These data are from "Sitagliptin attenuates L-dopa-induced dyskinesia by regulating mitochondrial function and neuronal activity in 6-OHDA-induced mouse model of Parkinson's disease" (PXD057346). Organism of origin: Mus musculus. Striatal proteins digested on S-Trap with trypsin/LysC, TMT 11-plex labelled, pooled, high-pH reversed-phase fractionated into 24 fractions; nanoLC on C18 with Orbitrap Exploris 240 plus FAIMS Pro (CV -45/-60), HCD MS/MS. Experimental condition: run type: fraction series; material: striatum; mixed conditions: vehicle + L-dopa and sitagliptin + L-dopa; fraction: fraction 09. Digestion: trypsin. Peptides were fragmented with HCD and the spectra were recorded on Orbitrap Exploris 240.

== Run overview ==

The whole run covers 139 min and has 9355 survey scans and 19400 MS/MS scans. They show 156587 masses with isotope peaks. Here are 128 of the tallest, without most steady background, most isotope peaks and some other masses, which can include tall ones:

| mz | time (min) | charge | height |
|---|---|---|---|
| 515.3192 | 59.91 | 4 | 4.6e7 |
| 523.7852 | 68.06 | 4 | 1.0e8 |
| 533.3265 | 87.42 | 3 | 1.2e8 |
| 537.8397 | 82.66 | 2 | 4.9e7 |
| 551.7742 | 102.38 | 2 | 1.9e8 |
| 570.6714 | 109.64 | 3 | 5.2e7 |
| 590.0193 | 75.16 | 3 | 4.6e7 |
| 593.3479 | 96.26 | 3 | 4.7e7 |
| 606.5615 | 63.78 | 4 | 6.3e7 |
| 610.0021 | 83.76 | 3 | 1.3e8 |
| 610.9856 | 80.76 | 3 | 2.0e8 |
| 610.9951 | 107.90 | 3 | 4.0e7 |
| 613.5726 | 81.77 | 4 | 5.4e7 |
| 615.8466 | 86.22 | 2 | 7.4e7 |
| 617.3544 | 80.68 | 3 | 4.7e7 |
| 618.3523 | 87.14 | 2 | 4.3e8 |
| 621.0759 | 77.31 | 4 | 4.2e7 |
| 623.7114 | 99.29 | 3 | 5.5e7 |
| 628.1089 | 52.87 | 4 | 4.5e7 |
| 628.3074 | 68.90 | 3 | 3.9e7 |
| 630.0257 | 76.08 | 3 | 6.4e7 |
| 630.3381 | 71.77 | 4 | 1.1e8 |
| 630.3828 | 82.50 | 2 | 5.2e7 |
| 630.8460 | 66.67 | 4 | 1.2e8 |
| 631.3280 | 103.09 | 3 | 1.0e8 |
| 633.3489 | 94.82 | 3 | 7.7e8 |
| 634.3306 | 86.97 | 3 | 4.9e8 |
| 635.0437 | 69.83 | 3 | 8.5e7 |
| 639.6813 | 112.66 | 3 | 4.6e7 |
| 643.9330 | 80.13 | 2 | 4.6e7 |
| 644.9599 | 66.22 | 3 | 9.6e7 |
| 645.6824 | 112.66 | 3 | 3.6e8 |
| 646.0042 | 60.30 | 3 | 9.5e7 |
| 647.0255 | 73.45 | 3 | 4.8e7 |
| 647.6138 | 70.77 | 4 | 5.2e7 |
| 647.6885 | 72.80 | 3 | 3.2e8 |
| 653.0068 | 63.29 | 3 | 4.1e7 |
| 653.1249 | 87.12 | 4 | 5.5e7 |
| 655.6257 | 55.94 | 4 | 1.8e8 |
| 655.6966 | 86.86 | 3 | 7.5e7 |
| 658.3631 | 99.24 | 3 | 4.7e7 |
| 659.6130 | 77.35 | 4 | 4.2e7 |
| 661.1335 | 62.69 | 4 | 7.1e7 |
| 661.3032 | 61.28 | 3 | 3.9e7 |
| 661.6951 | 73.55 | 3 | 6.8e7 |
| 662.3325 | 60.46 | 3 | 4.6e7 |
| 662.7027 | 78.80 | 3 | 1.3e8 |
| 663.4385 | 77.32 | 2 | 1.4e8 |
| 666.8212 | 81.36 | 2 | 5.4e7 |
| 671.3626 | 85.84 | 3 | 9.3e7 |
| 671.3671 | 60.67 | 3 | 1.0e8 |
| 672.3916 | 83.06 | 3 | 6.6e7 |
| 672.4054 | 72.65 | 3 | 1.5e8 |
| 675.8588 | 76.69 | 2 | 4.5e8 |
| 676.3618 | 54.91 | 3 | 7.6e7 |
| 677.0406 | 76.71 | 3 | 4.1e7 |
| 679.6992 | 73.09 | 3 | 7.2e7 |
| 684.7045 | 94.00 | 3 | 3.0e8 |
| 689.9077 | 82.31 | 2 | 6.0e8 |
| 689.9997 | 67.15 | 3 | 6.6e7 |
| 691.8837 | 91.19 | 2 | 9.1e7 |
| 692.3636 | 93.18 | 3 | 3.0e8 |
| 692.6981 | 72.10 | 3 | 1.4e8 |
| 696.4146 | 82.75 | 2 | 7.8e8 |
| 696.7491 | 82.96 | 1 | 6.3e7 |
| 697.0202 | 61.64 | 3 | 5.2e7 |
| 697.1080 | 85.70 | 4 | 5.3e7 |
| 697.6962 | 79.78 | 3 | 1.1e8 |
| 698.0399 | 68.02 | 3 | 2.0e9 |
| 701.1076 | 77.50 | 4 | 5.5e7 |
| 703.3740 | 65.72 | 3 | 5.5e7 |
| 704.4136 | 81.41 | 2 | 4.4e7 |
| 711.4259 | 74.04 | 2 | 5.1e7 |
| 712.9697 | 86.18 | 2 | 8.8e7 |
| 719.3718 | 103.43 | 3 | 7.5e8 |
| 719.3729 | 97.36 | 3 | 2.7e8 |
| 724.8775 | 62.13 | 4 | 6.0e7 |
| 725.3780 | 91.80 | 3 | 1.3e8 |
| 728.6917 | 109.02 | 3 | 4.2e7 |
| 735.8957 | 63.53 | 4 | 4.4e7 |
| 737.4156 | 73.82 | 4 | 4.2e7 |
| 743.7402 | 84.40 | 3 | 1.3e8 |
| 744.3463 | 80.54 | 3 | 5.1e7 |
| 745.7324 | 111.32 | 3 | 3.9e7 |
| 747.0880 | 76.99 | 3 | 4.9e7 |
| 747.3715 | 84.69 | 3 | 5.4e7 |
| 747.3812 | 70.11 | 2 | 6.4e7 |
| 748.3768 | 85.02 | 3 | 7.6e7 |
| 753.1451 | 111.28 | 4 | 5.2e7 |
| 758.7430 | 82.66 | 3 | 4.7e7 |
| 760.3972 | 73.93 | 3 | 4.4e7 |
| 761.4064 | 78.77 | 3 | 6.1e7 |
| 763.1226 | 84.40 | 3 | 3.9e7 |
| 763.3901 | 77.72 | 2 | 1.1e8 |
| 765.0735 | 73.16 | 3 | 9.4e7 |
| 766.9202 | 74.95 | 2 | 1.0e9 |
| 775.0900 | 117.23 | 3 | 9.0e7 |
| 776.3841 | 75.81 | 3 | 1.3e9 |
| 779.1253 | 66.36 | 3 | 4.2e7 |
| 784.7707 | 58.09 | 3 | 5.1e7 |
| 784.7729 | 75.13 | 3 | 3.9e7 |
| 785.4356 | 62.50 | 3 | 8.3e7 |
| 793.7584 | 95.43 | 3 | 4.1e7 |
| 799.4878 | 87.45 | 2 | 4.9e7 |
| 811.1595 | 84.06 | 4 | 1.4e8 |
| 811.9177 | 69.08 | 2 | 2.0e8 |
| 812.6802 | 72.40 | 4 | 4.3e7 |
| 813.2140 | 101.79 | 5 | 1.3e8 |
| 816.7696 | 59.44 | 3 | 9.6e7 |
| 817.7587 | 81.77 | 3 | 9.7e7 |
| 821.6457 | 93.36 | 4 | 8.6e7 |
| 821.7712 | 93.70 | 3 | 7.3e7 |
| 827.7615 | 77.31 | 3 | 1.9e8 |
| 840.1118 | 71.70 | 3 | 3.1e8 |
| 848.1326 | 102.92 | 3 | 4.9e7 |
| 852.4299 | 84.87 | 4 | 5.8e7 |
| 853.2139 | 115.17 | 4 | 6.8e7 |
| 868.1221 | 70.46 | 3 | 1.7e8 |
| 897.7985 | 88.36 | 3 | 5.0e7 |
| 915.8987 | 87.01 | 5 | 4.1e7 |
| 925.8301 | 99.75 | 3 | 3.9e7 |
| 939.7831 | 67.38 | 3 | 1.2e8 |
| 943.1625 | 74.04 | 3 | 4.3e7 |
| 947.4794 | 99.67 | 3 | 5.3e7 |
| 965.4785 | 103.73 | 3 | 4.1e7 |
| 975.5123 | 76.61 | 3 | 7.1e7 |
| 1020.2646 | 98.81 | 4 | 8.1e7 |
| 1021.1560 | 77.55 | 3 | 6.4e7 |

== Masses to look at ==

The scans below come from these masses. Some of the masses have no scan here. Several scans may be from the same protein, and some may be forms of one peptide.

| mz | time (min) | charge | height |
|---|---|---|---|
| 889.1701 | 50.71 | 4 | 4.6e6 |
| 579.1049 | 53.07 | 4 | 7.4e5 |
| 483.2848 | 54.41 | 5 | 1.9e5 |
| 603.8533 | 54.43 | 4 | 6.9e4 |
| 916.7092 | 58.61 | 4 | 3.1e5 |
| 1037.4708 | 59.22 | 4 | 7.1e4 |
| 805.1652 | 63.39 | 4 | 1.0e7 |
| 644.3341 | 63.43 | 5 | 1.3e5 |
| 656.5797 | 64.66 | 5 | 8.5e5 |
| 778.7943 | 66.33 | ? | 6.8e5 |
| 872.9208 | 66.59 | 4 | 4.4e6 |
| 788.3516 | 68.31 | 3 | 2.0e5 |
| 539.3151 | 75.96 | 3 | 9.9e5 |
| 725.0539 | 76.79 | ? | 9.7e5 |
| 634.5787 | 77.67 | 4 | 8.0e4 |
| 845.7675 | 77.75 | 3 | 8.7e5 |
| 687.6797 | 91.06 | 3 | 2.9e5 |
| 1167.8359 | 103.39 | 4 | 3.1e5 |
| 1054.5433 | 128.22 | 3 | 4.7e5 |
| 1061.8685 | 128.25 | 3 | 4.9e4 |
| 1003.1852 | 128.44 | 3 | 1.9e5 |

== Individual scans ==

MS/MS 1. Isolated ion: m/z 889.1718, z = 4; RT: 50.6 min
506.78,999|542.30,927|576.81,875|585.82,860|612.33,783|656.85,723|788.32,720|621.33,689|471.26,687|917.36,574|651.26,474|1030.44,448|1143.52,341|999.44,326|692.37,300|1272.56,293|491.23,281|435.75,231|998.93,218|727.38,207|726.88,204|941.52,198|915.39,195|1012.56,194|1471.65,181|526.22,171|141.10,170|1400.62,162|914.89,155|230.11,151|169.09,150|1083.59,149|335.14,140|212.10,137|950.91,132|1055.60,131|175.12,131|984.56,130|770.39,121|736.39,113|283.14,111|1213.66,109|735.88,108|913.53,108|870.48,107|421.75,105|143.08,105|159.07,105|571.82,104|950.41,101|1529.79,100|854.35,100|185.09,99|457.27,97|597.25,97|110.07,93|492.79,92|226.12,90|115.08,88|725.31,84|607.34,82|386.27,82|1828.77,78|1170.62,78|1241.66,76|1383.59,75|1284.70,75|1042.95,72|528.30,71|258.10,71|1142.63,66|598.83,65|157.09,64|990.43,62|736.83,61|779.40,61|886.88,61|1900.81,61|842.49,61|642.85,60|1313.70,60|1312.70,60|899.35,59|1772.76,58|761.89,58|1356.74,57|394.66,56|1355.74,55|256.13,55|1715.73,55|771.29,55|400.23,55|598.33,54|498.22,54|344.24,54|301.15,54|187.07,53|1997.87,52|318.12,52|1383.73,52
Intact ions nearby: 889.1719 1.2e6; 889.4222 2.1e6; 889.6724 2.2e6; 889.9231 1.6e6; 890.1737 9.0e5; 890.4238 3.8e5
What each peak is: 175.12: y1; 335.14: y2; 491.23: y4; 651.26: y5; 788.32: y6; 394.66: y6^2; 917.36: y7; 1030.44: y8; 1143.52: y9; 1272.56: y10; 1400.62: y11; 1471.65: y12; 1828.77: y17; 914.89: y17^2; 950.41: y18^2; 998.93: y19^2; 386.27: b1; 400.23: b6^2; 870.48: b7; 435.75: b7^2; 941.52: b8; 471.26: b8^2; 1012.56: b9; 506.78: b9^2; 1083.59: b10; 542.30: b10^2; 1170.62: b11; 585.82: b11^2; 1241.66: b12; 621.33: b12^2; 1312.70: b13; 656.85: b13^2; 1383.73: b14; 692.37: b14^2; 735.88: b15^2; 779.40: b16^2; 318.12: y2-NH3; 771.29: y6-NH3; 899.35: y7-H2O; 1383.59: y11-NH3; 990.43: y19-NH3^2; 576.81: b11-H2O^2; 612.33: b12-H2O^2; 726.88: b15-H2O^2; 770.39: b16-H2O^2; 842.49: a7; 913.53: a8; 984.56: a9; 1055.60: a10; 1142.63: a11; 1213.66: a12; 1284.70: a13; 1355.74: a14; 115.08: int. AA-CO; 141.10: int. PA-CO; 143.08: int. AA; 157.09: int. GV; 159.07: int. AS; 169.09: int. PA; 185.09: int. SP; 187.07: int. GE; 212.10: int. AAS-H2O; 226.12: int. PAG; 230.11: int. AAS; 256.13: int. SPA; 258.10: int. QE; 283.14: int. PAGG; 301.15: int. SAAA; 110.07: imm. H; 727.38: b15-H2O^2 isotope; 736.39: b15^2 isotope; 915.39: y17^2 isotope; 950.91: y18^2 isotope; 999.44: y19^2 isotope; 1313.70: b13 isotope; 1356.74: a14 isotope
Best hit: (tmt)-RPAASSAAAASAAASSPAGGGGEAQELLEHC(cam)GVC(cam)R (confident, 99%)
Source protein: Transcription intermediary factor 1-beta (Trim28, Q62318)

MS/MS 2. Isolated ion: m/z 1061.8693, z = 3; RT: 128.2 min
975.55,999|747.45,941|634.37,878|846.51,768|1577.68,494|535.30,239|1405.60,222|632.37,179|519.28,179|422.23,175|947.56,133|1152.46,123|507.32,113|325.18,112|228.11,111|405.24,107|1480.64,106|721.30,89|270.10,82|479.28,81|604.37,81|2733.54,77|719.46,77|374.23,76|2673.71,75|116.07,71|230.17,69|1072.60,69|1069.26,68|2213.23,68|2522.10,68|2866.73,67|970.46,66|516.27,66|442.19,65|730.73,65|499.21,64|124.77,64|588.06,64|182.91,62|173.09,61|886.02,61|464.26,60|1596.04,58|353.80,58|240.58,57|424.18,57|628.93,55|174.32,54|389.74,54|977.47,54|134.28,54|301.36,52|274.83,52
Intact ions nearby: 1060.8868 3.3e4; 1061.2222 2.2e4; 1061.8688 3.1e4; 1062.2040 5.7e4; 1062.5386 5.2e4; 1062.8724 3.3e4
What each peak is: 116.07: y1; 173.09: y2; 442.19: y5; 499.21: y6; 1152.46: y12; 1480.64: y16; 1577.68: y17; 464.26: b2; 535.30: b3; 634.37: b4; 747.45: b5; 846.51: b6; 975.55: b7; 1072.60: b8; 270.10: y3-H2O; 424.18: y5-H2O; 719.46: a5; 947.56: a7; 325.18: int. PLN; 405.24: int. PPPL; 422.23: int. PPLN; 519.28: int. PPPLN; 632.37: int. PPPLNL; 230.17: tag ion
Best hit: (tmt)-FSAVLVEPPPLNLPSAGLSSQELSGPGDGP + a sodium ion in place of a proton (+21.982 Da) (site open) (tentative, 40%)
Source protein: Transcription intermediary factor 1-beta (Trim28, Q62318), if the peptide is right

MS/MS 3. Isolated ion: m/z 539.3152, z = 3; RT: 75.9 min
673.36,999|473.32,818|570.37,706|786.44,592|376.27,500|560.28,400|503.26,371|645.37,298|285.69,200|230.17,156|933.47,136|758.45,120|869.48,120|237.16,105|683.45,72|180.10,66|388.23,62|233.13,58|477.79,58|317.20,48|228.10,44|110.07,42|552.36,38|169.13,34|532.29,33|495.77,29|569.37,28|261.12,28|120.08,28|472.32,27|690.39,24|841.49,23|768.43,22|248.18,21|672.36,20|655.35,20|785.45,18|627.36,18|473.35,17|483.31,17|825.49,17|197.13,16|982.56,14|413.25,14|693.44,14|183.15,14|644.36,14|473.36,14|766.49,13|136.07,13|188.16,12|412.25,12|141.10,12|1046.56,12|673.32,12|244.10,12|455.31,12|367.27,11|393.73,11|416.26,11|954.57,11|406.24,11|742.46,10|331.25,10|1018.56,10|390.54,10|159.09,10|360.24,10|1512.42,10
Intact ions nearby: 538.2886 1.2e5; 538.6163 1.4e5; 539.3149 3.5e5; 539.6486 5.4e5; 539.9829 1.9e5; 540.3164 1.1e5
What each peak is: 376.27: y1; 473.32: y2; 237.16: y2^2; 570.37: y3; 285.69: y3^2; 683.45: y4; 317.20: b1; 388.23: b2; 503.26: b3; 560.28: b4; 673.36: b5; 786.44: b6; 933.47: b7; 1046.56: b8; 455.31: y2-H2O; 552.36: y3-H2O; 766.49: y5-CH4SO; 655.35: b5-H2O; 768.43: b6-H2O; 869.48: b7-CH4SO; 982.56: b8-CH4SO; 360.24: a2; 532.29: a4; 645.37: a5; 758.45: a6; 1018.56: a8; 233.13: int. LM(ox)-CO; 261.12: int. LM(ox); 230.17: tag ion
Best hit: (tmt)-SAN(deam)GLLM(ox)LPPK(tmt) (confident, 99%)
Source protein: Gephyrin (Gphn, Q8BUV3)

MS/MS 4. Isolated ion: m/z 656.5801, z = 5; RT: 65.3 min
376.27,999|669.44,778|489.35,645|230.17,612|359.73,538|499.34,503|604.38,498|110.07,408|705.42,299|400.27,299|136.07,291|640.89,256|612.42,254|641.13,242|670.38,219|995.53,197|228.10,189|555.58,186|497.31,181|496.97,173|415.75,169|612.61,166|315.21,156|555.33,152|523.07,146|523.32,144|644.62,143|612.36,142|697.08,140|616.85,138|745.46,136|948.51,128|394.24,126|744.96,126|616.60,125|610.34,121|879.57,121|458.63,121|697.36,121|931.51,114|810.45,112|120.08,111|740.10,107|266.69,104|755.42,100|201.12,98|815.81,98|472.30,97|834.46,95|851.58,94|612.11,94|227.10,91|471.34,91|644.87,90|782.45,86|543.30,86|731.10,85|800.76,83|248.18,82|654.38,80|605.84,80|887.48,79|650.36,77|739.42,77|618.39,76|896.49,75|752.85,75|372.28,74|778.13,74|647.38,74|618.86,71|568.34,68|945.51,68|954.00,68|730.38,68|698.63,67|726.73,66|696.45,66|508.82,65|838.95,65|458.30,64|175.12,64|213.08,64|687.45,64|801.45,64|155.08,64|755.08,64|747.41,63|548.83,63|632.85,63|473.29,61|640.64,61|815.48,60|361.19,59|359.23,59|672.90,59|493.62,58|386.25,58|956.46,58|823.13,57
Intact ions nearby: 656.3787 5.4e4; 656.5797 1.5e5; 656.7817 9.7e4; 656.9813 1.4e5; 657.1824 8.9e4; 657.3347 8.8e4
What each peak is: 376.27: y1; 489.35: y2; 604.38: y3; 705.42: y4; 834.46: y5; 948.51: y6; 755.08: y13^3; 800.76: y14^3; 400.27: b2; 499.34: b3; 612.42: b4; 669.44: b5; 879.57: b7; 508.82: b8^2; 687.45: b9^2; 458.63: b9^3; 744.96: b10^2; 496.97: b10^3; 697.08: b13^3; 740.10: b14^3; 815.81: b16^3; 372.28: a2; 471.34: a3; 851.58: a7; 155.08: int. GP; 473.29: int. K(tmt)N(deam); 610.34: int. HK(tmt)N(deam); 730.38: int. QK(tmt)DE; 110.07: imm. H; 230.17: tag ion; 497.31: b10^3 isotope; 745.46: b10^2 isotope; 755.42: y13^3 isotope
Best hit: (tmt)-GLVLGPIHK(tmt)N(deam)QK(tmt)DEINETDLK(tmt) (fairly confident, 95%)
Source protein: Amino acid transporter heavy chain SLC3A2 (Slc3a2, P10852)

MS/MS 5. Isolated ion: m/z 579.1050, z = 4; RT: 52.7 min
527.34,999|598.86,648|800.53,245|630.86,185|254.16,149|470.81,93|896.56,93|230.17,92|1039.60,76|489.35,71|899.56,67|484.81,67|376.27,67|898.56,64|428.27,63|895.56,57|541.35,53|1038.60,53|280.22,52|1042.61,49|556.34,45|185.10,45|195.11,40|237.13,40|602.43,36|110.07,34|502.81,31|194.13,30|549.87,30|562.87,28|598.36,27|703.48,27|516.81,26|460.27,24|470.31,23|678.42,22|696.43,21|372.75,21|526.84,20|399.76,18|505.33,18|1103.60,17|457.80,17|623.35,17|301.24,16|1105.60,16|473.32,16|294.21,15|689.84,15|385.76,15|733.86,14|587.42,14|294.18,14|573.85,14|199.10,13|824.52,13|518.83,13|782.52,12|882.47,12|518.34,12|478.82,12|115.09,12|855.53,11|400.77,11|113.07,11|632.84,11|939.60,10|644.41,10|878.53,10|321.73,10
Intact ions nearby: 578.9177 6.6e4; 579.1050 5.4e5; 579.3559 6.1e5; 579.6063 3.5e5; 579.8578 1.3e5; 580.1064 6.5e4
What each peak is: 376.27: y1; 489.35: y2; 602.43: y3; 703.48: y4; 800.53: y5; 400.77: y5^2; 478.82: y6^2; 527.34: y7^2; 587.42: b1; 294.21: b1^2; 460.27: b4^2; 516.81: b5^2; 630.86: b7^2; 782.52: y5-H2O; 939.60: y6-NH3; 470.31: y6-NH3^2; 518.34: y7-H2O^2; 518.83: y7-NH3^2; 855.53: b4-CH4SO; 199.10: int. PT; 254.16: int. PR; 678.42: int. PRPTII; 230.17: tag ion
Best hit: (tmt)-K(tmt)M(ox)QGILDPRPTIIK(tmt) (confident, 99%)
Source protein: Gephyrin (Gphn, Q8BUV3)

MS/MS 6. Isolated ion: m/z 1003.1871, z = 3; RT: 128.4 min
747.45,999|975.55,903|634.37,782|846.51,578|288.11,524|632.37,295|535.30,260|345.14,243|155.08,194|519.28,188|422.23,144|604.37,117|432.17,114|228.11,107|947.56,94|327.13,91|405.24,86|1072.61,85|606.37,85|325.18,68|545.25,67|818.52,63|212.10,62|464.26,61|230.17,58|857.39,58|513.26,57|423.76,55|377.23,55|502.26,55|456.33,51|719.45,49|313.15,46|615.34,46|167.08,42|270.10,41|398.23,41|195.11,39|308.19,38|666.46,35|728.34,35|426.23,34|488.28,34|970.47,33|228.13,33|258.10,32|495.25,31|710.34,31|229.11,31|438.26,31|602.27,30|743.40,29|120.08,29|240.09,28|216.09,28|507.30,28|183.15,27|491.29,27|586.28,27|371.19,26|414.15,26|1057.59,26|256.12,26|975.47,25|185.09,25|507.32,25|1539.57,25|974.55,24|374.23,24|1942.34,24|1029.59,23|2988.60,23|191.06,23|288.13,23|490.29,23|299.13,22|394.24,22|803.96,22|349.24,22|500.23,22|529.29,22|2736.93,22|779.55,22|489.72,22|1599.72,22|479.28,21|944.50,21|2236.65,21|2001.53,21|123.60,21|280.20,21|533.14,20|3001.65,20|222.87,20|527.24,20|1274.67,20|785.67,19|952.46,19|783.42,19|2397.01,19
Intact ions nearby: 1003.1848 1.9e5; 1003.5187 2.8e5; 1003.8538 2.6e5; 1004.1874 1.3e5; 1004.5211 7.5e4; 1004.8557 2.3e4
What each peak is: 191.06: y2; 288.11: y3; 345.14: y4; 432.17: y5; 545.25: y6; 377.23: b1; 464.26: b2; 535.30: b3; 634.37: b4; 747.45: b5; 846.51: b6; 975.55: b7; 1072.61: b8; 270.10: y3-H2O; 327.13: y4-H2O; 414.15: y5-H2O; 527.24: y6-H2O; 349.24: a1; 507.30: a3; 606.37: a4; 719.45: a5; 818.52: a6; 947.56: a7; 155.08: int. GP; 167.08: int. PS-H2O; 185.09: int. PS; 195.11: int. PP; 212.10: int. GPG; 216.09: int. SQ; 228.13: int. LN; 229.11: int. VE; 240.09: int. QE-H2O; 256.12: int. PSA; 258.10: int. QE; 299.13: int. SGPG; 308.19: int. PPL; 313.15: int. PSAG; 325.18: int. PLN; 371.19: int. QEL; 405.24: int. PPPL; 422.23: int. PPLN; 426.23: int. PSAGL; 438.26: int. PLNL; 513.26: int. PSAGLS; 519.28: int. PPPLN; 632.37: int. PPPLNL; 120.08: imm. F; 230.17: tag ion
Best hit: (tmt)-FSAVLVEPPPLNLPSAGLSSQELSGPGD (fairly confident, 90%)
Source protein: Transcription intermediary factor 1-beta (Trim28, Q62318)

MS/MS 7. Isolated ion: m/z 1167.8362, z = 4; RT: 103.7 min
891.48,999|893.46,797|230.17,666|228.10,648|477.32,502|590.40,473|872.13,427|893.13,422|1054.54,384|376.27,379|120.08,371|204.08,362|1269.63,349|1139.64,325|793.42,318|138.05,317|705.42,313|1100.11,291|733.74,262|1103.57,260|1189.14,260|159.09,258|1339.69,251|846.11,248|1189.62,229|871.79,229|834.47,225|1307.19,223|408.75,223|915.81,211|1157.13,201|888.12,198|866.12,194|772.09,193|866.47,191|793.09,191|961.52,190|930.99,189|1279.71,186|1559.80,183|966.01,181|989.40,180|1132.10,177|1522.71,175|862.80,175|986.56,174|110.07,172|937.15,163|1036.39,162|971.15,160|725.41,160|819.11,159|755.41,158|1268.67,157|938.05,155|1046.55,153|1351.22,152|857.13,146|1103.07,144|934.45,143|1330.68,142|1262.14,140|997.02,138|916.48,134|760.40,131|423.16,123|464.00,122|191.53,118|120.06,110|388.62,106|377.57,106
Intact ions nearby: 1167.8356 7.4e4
What each peak is: 376.27: y1; 477.32: y2; 590.40: y3; 705.42: y4; 834.47: y5; 891.48: y6; 1054.54: y7; 1269.63: y9; 408.75: b3^2; 961.52: b10^2; 1132.10: b13^2; 1189.62: b14^2; 793.42: b14^3; 1339.69: b16^2; 893.46: b16^3; 937.15: b17^3; 1330.68: b16-H2O^2; 120.08: imm. F; 159.09: imm. W; 230.17: tag ion
Best hit: (tmt)-NK(tmt)DEM(ox)LTK(tmt)EEILDN(deam)WNMFVGSQATNYGEDLTK(tmt) at M+1 (tentative, 40%); (tmt)-NK(tmt)DEM(ox)LTK(tmt)EEILDNWNMFVGSQATNYGEDLTK(tmt) at M+2 (doubtful, 30%); (tmt)-NK(tmt)DEM(ox)LTK(tmt)EEILDNWN(deam)MFVGSQATNYGEDLTK(tmt) at M+1 (doubtful, 20%)
The 1 Da shift has two readings: isotope or deamidation.
Source protein: Reticulocalbin-1 (Rcn1, Q05186)

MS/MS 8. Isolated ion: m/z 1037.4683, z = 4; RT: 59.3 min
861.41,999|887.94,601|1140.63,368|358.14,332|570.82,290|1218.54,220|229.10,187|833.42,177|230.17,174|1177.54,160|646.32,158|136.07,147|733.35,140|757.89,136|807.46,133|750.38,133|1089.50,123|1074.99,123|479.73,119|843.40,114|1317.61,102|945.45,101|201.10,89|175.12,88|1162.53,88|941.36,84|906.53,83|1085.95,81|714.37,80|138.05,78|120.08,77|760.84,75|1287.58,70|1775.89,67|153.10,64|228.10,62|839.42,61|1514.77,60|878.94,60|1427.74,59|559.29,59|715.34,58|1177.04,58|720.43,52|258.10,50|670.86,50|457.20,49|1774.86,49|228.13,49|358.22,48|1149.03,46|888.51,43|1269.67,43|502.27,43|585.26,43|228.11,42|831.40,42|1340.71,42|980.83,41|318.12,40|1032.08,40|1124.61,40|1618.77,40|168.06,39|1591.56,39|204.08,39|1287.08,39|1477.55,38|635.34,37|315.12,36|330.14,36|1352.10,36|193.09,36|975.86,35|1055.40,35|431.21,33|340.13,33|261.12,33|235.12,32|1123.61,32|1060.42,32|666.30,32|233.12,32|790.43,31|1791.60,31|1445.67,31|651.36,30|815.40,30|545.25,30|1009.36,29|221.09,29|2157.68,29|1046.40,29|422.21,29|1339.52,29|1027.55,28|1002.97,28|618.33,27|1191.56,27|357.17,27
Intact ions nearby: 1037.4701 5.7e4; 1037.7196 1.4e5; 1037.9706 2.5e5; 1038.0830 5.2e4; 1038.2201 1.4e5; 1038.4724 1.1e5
What each peak is: 175.12: y1; 720.43: y4; 807.46: y5; 906.53: y6; 1140.63: y8; 570.82: y8^2; 1269.67: y9; 635.34: y9^2; 1340.71: y10; 670.86: y10^2; 1427.74: y11; 714.37: y11^2; 1514.77: y12; 757.89: y12^2; 839.42: y13^2; 887.94: y14^2; 945.45: y15^2; 1002.97: y16^2; 1074.99: y18^2; 1177.04: y20^2; 1287.08: y22^2; 358.22: b1; 502.27: b3; 559.29: b4; 646.32: b5; 733.35: b6; 861.41: b7; 1089.50: b9; 1218.54: b10; 1317.61: b11; 1445.67: b12; 790.43: y5-NH3; 888.51: y6-H2O; 1123.61: y8-NH3; 878.94: y14-H2O^2; 715.34: b6-H2O; 843.40: b7-H2O; 618.33: a5; 833.42: a7; 193.09: int. GY-CO; 201.10: int. PM-CO; 221.09: int. GY; 228.13: int. VQ; 229.10: int. PM; 233.12: int. PY-CO; 235.12: int. PH; 258.10: int. QE; 261.12: int. PY; 315.12: int. QEG; 340.13: int. PME-H2O; 357.17: int. EVQ; 358.14: int. PME; 457.20: int. PMEV; 585.26: int. PMEVQ; 120.08: imm. F; 136.07: imm. Y; 230.17: tag ion; 1124.61: y8-NH3 isotope; 1287.58: y22^2 isotope
Best hit: (tmt)-QGSGSSQPMEVQEGYGFGSDDPYSSAEPHVSGMK(tmt)R (confident, 99%)
Source protein: Transcription intermediary factor 1-beta (Trim28, Q62318)

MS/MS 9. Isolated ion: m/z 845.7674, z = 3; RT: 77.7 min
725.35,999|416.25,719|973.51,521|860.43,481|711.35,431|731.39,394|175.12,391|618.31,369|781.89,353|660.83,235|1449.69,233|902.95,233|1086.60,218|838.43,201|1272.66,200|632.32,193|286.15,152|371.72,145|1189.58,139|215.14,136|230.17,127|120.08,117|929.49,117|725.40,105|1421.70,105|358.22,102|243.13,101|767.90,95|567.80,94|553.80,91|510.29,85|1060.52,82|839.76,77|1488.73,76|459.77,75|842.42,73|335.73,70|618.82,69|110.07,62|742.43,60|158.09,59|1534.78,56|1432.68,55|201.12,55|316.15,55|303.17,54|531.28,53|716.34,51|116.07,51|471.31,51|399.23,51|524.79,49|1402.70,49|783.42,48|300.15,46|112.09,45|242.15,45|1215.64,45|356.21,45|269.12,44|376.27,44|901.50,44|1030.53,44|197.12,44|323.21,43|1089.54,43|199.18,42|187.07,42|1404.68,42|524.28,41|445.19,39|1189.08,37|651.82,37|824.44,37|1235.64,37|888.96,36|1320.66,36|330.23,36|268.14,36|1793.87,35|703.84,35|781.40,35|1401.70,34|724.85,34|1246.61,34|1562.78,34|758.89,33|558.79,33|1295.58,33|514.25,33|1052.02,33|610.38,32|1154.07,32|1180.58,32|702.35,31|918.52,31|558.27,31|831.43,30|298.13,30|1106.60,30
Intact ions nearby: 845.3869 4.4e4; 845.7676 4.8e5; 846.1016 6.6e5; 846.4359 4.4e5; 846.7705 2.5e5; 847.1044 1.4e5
What each peak is: 175.12: y1; 303.17: y2; 416.25: y3; 531.28: y4; 618.31: y5; 731.39: y6; 860.43: y7; 973.51: y8; 1086.60: y9; 1215.64: y10; 1272.66: y11; 1401.70: y12; 1488.73: y13; 1793.87: y16; 1089.54: y19^2; 358.22: b1; 471.31: b2; 742.43: b4; 371.72: b4^2; 524.28: b7^2; 567.80: b8^2; 632.32: b9^2; 1320.66: b10; 660.83: b10^2; 1449.69: b11; 725.35: b11^2; 1562.78: b12; 781.89: b12^2; 838.43: b13^2; 902.95: b14^2; 1060.52: b17^2; 158.09: y1-NH3; 286.15: y2-NH3; 399.23: y3-NH3; 514.25: y4-NH3; 842.42: y7-H2O; 610.38: b3-NH3; 725.40: b4-NH3; 929.49: b6-NH3; 1030.53: b7-NH3; 558.79: b8-H2O^2; 1246.61: b9-NH3; 651.82: b10-H2O^2; 1432.68: b11-NH3; 716.34: b11-H2O^2; 1052.02: b17-NH3^2; 330.23: a1; 1421.70: a11; 1534.78: a12; 839.76: parent-H2O^3; 187.07: int. EG; 201.12: int. IS; 215.14: int. EI-CO; 242.15: int. IQ; 243.13: int. EI; 298.13: int. ISD-H2O; 300.15: int. GEI; 316.15: int. ISD; 356.21: int. EIL; 445.19: int. EISD; 112.09: imm. R-NH3; 120.08: imm. F; 230.17: tag ion; 524.79: b7^2 isotope; 1402.70: y12 isotope
Best hit: (tmt)-QLRDGFTSEGEILEISDIQR (confident, 99%)
Source protein: IgLON family member 5 (Iglon5, Q8HW98)

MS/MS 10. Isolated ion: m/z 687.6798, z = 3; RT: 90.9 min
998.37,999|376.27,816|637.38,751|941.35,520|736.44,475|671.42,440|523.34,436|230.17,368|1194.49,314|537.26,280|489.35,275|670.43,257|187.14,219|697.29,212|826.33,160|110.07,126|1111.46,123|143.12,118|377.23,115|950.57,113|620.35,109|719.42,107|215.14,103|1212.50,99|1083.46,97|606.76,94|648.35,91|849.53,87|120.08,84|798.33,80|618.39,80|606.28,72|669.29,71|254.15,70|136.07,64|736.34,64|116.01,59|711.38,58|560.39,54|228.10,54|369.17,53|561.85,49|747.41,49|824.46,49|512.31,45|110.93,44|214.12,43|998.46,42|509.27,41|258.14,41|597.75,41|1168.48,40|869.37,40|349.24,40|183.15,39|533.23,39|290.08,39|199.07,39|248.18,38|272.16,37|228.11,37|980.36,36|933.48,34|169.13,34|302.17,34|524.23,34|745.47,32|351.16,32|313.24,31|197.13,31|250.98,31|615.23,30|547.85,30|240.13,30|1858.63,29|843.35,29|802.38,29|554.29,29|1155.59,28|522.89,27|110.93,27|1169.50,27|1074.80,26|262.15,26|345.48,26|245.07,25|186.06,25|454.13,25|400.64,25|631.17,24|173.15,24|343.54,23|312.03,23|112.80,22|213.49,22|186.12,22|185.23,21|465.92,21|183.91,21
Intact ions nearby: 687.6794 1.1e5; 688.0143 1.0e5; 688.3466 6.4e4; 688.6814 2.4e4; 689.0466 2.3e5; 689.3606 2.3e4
What each peak is: 376.27: y1; 523.34: y2; 637.38: y3; 736.44: y4; 849.53: y5; 950.57: y6; 377.23: b1; 537.26: b2; 697.29: b3; 826.33: b4; 941.35: b5; 998.37: b6; 1111.46: b7; 1212.50: b8; 620.35: y3-NH3; 719.42: y4-NH3; 980.36: b6-H2O; 1194.49: b8-H2O; 349.24: a1; 509.27: a2; 669.29: a3; 798.33: a4; 1083.46: a7; 186.12: int. VN-CO; 187.14: int. IT-CO; 197.13: int. IT-H2O; 214.12: int. VN; 215.14: int. IT; 245.07: int. ED; 254.15: int. GIT-H2O; 272.16: int. GIT; 290.08: int. C(cam)E; 120.08: imm. F; 230.17: tag ion
Best hit: (tmt)-FC(cam)C(cam)EDGITIVNFK(tmt) (confident, 99%)
Source protein: NACHT and WD repeat domain-containing protein 2 (Nwd2, Q6P5U7)

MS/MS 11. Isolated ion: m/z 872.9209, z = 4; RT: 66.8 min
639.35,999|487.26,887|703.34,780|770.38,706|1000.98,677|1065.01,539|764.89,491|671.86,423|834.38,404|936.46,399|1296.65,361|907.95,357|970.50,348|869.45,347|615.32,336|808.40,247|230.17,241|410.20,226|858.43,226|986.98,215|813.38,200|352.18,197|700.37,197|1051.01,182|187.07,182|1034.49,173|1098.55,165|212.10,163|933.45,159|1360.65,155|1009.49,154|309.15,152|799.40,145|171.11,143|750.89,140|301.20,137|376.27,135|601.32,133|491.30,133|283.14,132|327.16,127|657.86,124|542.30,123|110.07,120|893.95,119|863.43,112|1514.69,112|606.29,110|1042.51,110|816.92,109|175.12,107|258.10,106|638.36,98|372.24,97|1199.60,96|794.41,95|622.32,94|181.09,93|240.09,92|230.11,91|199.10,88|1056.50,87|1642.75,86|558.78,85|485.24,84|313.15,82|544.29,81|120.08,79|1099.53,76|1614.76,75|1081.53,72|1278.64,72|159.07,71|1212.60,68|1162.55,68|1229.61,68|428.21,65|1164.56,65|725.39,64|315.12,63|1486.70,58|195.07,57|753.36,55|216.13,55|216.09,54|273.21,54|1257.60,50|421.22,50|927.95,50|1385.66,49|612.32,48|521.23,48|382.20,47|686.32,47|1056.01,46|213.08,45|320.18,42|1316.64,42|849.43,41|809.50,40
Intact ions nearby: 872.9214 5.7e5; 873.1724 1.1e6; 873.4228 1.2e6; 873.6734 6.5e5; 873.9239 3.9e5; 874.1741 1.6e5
What each peak is: 175.12: y1; 421.22: y3; 606.29: y5; 703.34: y6; 352.18: y6^2; 834.38: y7; 933.45: y8; 1034.49: y9; 1162.55: y10; 1360.65: y12; 301.20: b1; 372.24: b2; 487.26: b3; 544.29: b4; 813.38: b7; 485.24: b8^2; 558.78: b9^2; 615.32: b10^2; 671.86: b11^2; 700.37: b12^2; 764.89: b13^2; 808.40: b14^2; 907.95: b16^2; 936.46: b17^2; 1000.98: b18^2; 1065.01: b19^2; 542.30: y5-CH4SO; 639.35: y6-CH4SO; 686.32: y6-NH3; 320.18: y6-CH4SO^2; 770.38: y7-CH4SO; 869.45: y8-CH4SO; 970.50: y9-CH4SO; 1098.55: y10-CH4SO; 1199.60: y11-CH4SO; 1296.65: y12-CH4SO; 1212.60: b10-NH3; 799.40: b14-H2O^2; 863.43: b15-H2O^2; 927.95: b17-NH3^2; 1056.01: b19-H2O^2; 1056.50: b19-NH3^2; 273.21: a1; 159.07: int. AD-CO; 171.11: int. IG; 181.09: int. PT-H2O; 187.07: int. AD; 199.10: int. PT; 212.10: int. GPG; 216.09: int. SQ; 230.11: int. TQ; 240.09: int. EQ-H2O; 258.10: int. EQ; 283.14: int. PGQ; 309.15: int. QPT-H2O; 315.12: int. GEQ; 327.16: int. QPT; 382.20: int. PGQV; 428.21: int. PTQT; 120.08: imm. F; 230.17: tag ion
Best hit: (tmt)-AADGPGDRFIIGESQAGEQPTQTVMPGQVM(ox)R (confident, 99%)
Source protein: Gephyrin (Gphn, Q8BUV3)

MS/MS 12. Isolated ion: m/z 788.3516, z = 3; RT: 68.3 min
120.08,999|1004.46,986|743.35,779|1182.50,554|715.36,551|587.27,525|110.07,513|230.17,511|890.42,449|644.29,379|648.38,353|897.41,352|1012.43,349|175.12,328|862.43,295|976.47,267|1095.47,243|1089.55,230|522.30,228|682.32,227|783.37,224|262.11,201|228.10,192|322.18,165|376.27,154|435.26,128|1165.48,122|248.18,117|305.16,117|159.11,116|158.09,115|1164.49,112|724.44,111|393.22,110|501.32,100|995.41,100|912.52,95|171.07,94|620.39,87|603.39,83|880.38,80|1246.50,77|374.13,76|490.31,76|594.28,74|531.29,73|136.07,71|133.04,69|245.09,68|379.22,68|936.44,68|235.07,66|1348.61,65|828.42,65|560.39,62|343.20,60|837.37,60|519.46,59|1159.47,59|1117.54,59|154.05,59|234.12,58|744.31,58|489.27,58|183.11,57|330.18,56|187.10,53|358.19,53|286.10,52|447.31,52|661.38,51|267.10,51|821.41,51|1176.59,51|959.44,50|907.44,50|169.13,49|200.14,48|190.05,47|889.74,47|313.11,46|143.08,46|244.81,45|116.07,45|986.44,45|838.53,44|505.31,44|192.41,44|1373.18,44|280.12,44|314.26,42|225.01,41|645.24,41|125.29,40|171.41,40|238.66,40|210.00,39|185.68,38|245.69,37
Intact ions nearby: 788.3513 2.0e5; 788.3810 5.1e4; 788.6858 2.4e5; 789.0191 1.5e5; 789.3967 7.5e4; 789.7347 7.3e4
What each peak is: 175.12: y1; 322.18: y2; 435.26: y3; 522.30: y4; 682.32: y5; 783.37: y6; 897.41: y7; 1012.43: y8; 1159.47: y9; 1246.50: y10; 187.10: b2; 343.20: b3; 587.27: b5; 644.29: b6; 743.35: b7; 890.42: b8; 1004.46: b9; 1117.54: b10; 158.09: y1-NH3; 305.16: y2-NH3; 880.38: y7-NH3; 995.41: y8-NH3; 1095.47: y9-CH4SO; 1182.50: y10-CH4SO; 986.44: b9-H2O; 594.28: b11-NH3^2; 159.11: a2; 715.36: a7; 862.43: a8; 976.47: a9; 1089.55: a10; 234.12: int. FN-CO; 235.07: int. SM(ox); 262.11: int. FN; 120.08: imm. F; 133.04: imm. C(cam)
Best hit: SVREDGVFNISM(ox)DNTC(cam)SLFR (confident, 99%)
Source protein: GMP synthase [glutamine-hydrolyzing] (Gmps, Q3THK7)

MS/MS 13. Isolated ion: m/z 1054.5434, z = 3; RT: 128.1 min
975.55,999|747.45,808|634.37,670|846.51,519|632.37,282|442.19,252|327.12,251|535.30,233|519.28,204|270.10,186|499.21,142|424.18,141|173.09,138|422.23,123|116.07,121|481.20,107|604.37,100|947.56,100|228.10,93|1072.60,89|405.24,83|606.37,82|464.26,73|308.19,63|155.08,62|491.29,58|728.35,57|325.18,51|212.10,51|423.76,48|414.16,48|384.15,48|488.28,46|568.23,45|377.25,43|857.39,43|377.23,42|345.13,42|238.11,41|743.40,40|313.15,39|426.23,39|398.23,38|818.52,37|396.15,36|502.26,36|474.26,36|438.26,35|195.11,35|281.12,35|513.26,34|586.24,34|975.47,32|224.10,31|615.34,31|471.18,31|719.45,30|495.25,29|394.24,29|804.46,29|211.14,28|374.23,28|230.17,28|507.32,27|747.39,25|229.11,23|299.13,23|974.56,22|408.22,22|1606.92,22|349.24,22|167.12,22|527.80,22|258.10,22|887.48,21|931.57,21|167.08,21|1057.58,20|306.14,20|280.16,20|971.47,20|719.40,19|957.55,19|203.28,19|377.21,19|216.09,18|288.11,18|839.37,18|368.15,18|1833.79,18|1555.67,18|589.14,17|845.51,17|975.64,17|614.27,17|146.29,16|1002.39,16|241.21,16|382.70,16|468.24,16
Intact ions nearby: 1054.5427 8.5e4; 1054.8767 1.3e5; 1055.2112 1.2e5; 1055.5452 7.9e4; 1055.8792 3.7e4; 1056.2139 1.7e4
Against scan 6, this peptide measures about 154.07 Da heavier. The peaks in common include that scan's b1, b2, b3, b4, b5, b6, b7 and b8. Moved by the same mass: scan 6's y2 to 345.13 (y4 here), y3 to 442.19 (y5 here), y4 to 499.21 (y6 here), y5 to 586.24 (y7 here).
What each peak is: 116.07: y1; 173.09: y2; 288.11: y3; 345.13: y4; 442.19: y5; 499.21: y6; 586.24: y7; 377.23: b1; 464.26: b2; 535.30: b3; 634.37: b4; 747.45: b5; 846.51: b6; 975.55: b7; 1072.60: b8; 1606.92: b13; 155.08: y2-H2O; 270.10: y3-H2O; 327.12: y4-H2O; 424.18: y5-H2O; 481.20: y6-H2O; 568.23: y7-H2O; 957.55: b7-H2O; 349.24: a1; 606.37: a4; 719.45: a5; 818.52: a6; 947.56: a7; 167.12: int. PP-CO; 195.11: int. PP; 211.14: int. PL; 212.10: int. GPG; 216.09: int. SQ; 229.11: int. VE; 258.10: int. QE; 299.13: int. SGPG; 308.19: int. PPL; 313.15: int. PSAG; 325.18: int. PLN; 405.24: int. PPPL; 422.23: int. PPLN; 426.23: int. PSAGL; 438.26: int. PLNL; 513.26: int. PSAGLS; 519.28: int. PPPLN; 632.37: int. PPPLNL; 230.17: tag ion
Best hit: (tmt)-FSAVLVEPPPLNLPSAGLSSQELSGPGDGP (confident, 99%)
Source protein: Transcription intermediary factor 1-beta (Trim28, Q62318)

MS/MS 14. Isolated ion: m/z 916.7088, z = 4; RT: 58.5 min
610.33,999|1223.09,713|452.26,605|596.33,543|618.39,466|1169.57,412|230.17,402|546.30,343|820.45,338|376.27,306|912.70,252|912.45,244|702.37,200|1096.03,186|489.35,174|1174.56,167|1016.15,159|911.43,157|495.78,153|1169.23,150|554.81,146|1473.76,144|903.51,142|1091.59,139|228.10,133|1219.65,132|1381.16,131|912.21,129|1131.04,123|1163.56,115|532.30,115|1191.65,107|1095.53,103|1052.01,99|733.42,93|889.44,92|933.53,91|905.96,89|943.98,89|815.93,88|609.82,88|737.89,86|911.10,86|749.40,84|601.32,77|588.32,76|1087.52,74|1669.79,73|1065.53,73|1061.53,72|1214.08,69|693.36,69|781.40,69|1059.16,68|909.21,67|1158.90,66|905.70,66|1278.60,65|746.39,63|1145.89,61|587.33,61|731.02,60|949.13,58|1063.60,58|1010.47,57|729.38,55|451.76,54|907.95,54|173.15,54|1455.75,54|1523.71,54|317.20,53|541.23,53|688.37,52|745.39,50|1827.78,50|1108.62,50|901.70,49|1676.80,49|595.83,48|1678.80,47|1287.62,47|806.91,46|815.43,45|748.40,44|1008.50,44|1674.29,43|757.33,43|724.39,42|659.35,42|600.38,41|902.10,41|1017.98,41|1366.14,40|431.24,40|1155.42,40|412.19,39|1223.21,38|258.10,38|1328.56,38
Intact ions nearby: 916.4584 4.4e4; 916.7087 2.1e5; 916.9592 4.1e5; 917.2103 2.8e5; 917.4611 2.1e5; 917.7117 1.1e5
What each peak is: 376.27: y1; 489.35: y2; 618.39: y3; 733.42: y4; 820.45: y5; 933.53: y6; 1473.76: y10; 815.43: y11^2; 943.98: y13^2; 1008.50: y14^2; 1052.01: y15^2; 1095.53: y16^2; 1131.04: y17^2; 1174.56: y18^2; 1223.09: y19^2; 1381.16: y22^2; 317.20: b1; 431.24: b2; 903.51: b4; 452.26: b4^2; 495.78: b5^2; 1091.59: b6; 546.30: b6^2; 1219.65: b7; 610.33: b7^2; 702.37: b9^2; 737.89: b10^2; 781.40: b11^2; 889.44: b13^2; 1017.98: b15^2; 1096.03: b16^2; 731.02: b16^3; 1366.14: b20^2; 911.10: b20^3; 1523.71: b23^2; 1016.15: b23^3; 1059.16: b24^3; 600.38: y3-H2O; 1455.75: y10-H2O; 806.91: y11-NH3^2; 1214.08: y19-H2O^2; 1278.60: y20-NH3^2; 601.32: b7-H2O^2; 693.36: b9-H2O^2; 1087.52: b16-NH3^2; 1063.60: a6; 1191.65: a7; 912.21: parent-H2O^4; 912.45: parent-NH3^4; 258.10: int. EQ; 412.19: int. PWQ; 541.23: int. PWQE; 587.33: int. NK(tmt)N(deam); 230.17: tag ion; 911.43: b20^3 isotope; 912.70: parent-NH3^4 isotope
Best hit: (tmt)-SNK(tmt)N(deam)STQPSASSEQERPWQEISDEIK(tmt) (confident, 98%)
Source protein: NACHT and WD repeat domain-containing protein 2 (Nwd2, Q6P5U7)

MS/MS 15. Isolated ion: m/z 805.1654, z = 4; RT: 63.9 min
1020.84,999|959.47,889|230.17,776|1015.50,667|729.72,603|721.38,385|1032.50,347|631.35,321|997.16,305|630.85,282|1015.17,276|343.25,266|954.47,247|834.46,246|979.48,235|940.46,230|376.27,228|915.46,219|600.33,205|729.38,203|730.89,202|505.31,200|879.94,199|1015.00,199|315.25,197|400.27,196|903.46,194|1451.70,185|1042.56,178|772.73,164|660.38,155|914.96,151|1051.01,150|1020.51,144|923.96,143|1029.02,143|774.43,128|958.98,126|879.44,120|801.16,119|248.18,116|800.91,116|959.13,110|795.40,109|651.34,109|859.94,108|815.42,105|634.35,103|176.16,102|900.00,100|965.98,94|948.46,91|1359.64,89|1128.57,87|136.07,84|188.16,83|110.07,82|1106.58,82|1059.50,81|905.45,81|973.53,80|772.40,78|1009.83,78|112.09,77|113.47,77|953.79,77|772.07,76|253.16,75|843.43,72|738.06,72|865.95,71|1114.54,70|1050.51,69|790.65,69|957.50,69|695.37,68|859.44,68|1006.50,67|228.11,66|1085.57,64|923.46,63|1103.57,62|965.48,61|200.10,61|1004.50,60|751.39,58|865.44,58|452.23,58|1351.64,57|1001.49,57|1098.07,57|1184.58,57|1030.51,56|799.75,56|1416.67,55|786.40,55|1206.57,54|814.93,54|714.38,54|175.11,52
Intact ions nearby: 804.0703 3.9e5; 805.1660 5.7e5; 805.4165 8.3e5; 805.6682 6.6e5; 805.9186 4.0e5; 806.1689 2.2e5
What each peak is: 376.27: y1; 505.31: y2; 253.16: y2^2; 634.35: y3; 721.38: y4; 834.46: y5; 630.85: y9^2; 695.37: y10^2; 730.89: y11^2; 859.44: y13^2; 923.46: y14^2; 958.98: y15^2; 729.38: y17^3; 772.40: y18^3; 959.13: y23^3; 343.25: b1; 400.27: b2; 660.38: b4; 774.43: b5; 903.46: b6; 1032.50: b7; 651.34: b9^2; 879.44: b13^2; 914.96: b14^2; 979.48: b15^2; 1015.00: b16^2; 1050.51: b17^2; 1114.54: b18^2; 795.40: b19^3; 973.53: y6-NH3; 786.40: y12-H2O^2; 315.25: a1; 1004.50: a7; 800.91: parent-NH3^4; 112.09: imm. R-NH3; 136.07: imm. Y; 230.17: tag ion; 631.35: y9^2 isotope; 772.73: y18^3 isotope; 801.16: parent-NH3^4 isotope; 859.94: y13^2 isotope; 879.94: b13^2 isotope; 915.46: b14^2 isotope; 1051.01: b17^2 isotope
Best hit: (tmt)-LGPYNEELRAQQEAEAAQRLSEEK(tmt) (confident, 99%)
Source protein: Tubulin-folding cofactor B (Tbcb, Q9D1E6)

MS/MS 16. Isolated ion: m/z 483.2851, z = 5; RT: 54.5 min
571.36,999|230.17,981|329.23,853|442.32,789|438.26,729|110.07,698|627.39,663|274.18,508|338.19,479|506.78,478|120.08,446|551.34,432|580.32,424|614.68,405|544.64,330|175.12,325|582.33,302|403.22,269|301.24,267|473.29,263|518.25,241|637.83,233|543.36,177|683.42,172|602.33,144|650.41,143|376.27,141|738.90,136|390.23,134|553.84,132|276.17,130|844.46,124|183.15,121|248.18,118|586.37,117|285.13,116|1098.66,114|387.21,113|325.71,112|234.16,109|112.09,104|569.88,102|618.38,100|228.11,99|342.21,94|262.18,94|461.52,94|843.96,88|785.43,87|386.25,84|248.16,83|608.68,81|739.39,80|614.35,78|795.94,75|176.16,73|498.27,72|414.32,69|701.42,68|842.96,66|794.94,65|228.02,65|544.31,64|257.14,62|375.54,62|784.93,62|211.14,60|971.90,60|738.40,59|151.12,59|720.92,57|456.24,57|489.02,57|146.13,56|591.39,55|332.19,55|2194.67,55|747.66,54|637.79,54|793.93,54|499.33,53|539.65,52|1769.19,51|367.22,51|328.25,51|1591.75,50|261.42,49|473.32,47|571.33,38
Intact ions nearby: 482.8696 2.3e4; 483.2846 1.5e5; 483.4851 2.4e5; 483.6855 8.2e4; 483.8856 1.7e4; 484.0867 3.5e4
What each peak is: 175.12: y1; 274.18: y2; 403.22: y3; 518.25: y4; 438.26: y5^2; 506.78: y6^2; 338.19: y6^3; 580.32: y7^2; 387.21: y7^3; 637.83: y8^2; 544.64: y9^3; 582.33: y10^3; 614.68: y11^3; 329.23: b1; 442.32: b2; 571.36: b3; 569.88: b6^2; 627.39: b7^2; 498.27: y6-NH3^2; 618.38: b7-H2O^2; 301.24: a1; 414.32: a2; 543.36: a3; 183.15: int. PL-CO; 211.14: int. PL; 257.14: int. FH-CO; 285.13: int. FH; 473.29: int. K(tmt)D; 586.37: int. LK(tmt)D; 602.33: int. K(tmt)DE; 683.42: int. PLK(tmt)D; 110.07: imm. H; 112.09: imm. R-NH3; 120.08: imm. F; 230.17: tag ion
Best hit: (tmt)-VIEPLK(tmt)DFHK(tmt)DEVR (confident, 99%)
Source protein: GMP synthase [glutamine-hydrolyzing] (Gmps, Q3THK7)

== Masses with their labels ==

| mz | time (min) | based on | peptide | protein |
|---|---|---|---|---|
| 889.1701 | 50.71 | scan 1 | (tmt)-RPAASSAAAASAAASSPAGGGGEAQELLEHC(cam)GVC(cam)R | Trim28 |
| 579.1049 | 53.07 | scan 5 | (tmt)-K(tmt)M(ox)QGILDPRPTIIK(tmt) | Gphn |
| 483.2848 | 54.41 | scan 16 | (tmt)-VIEPLK(tmt)DFHK(tmt)DEVR | Gmps |
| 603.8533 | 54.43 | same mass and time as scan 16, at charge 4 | (tmt)-VIEPLK(tmt)DFHK(tmt)DEVR | Gmps |
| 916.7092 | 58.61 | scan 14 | (tmt)-SNK(tmt)N(deam)STQPSASSEQERPWQEISDEIK(tmt) | Nwd2 |
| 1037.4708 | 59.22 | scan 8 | (tmt)-QGSGSSQPMEVQEGYGFGSDDPYSSAEPHVSGMK(tmt)R | Trim28 |
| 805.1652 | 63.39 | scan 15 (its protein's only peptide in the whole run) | (tmt)-LGPYNEELRAQQEAEAAQRLSEEK(tmt) | Tbcb (rests on one peptide) |
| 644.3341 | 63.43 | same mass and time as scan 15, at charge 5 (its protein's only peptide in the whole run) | (tmt)-LGPYNEELRAQQEAEAAQRLSEEK(tmt) | Tbcb (rests on one peptide) |
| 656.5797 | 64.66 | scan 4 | (tmt)-GLVLGPIHK(tmt)N(deam)QK(tmt)DEINETDLK(tmt) | Slc3a2 |
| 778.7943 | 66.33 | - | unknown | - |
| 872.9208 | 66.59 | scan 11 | (tmt)-AADGPGDRFIIGESQAGEQPTQTVMPGQVM(ox)R | Gphn |
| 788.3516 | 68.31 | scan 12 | SVREDGVFNISM(ox)DNTC(cam)SLFR | Gmps |
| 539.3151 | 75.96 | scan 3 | (tmt)-SAN(deam)GLLM(ox)LPPK(tmt) | Gphn |
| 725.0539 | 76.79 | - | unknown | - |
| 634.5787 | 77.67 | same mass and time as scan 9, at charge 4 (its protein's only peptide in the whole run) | (tmt)-QLRDGFTSEGEILEISDIQR | Iglon5 (rests on one peptide) |
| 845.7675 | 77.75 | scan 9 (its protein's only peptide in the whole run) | (tmt)-QLRDGFTSEGEILEISDIQR | Iglon5 (rests on one peptide) |
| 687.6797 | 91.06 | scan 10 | (tmt)-FC(cam)C(cam)EDGITIVNFK(tmt) | Nwd2 |
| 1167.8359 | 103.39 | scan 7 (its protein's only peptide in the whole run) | (tmt)-NK(tmt)DEM(ox)LTK(tmt)EEILDN(deam)WNMFVGSQATNYGEDLTK(tmt) at M+1 (uncertain) | Rcn1 (rests on one peptide) |
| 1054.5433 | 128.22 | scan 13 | (tmt)-FSAVLVEPPPLNLPSAGLSSQELSGPGDGP | Trim28 |
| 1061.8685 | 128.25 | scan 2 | (tmt)-FSAVLVEPPPLNLPSAGLSSQELSGPGDGP plus a sodium ion in place of a proton (+21.982 Da), site not determined (only a guess) | Trim28, if the peptide is right |
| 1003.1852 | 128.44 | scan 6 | (tmt)-FSAVLVEPPPLNLPSAGLSSQELSGPGD | Trim28 |

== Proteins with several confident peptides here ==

- Scans 1, 6, 8 and 13: 4 peptides of Transcription intermediary factor 1-beta (Trim28, Q62318). These scans cover residues 36-70, 436-470 and 805-834 of its 834 residues. Scan 2 may belong here too.
- Scans 3, 5 and 11: 3 peptides of Gephyrin (Gphn, Q8BUV3). These scans cover residues 413-443, 678-691 and 738-748 of its 769 residues.
- Scans 10 and 14: 2 peptides of NACHT and WD repeat domain-containing protein 2 (Nwd2, Q6P5U7). These scans cover residues 183-208 and 1473-1485 of its 1742 residues.
- Scans 12 and 16: 2 peptides of GMP synthase [glutamine-hydrolyzing] (Gmps, Q3THK7). These scans cover residues 122-141 and 407-420 of its 693 residues.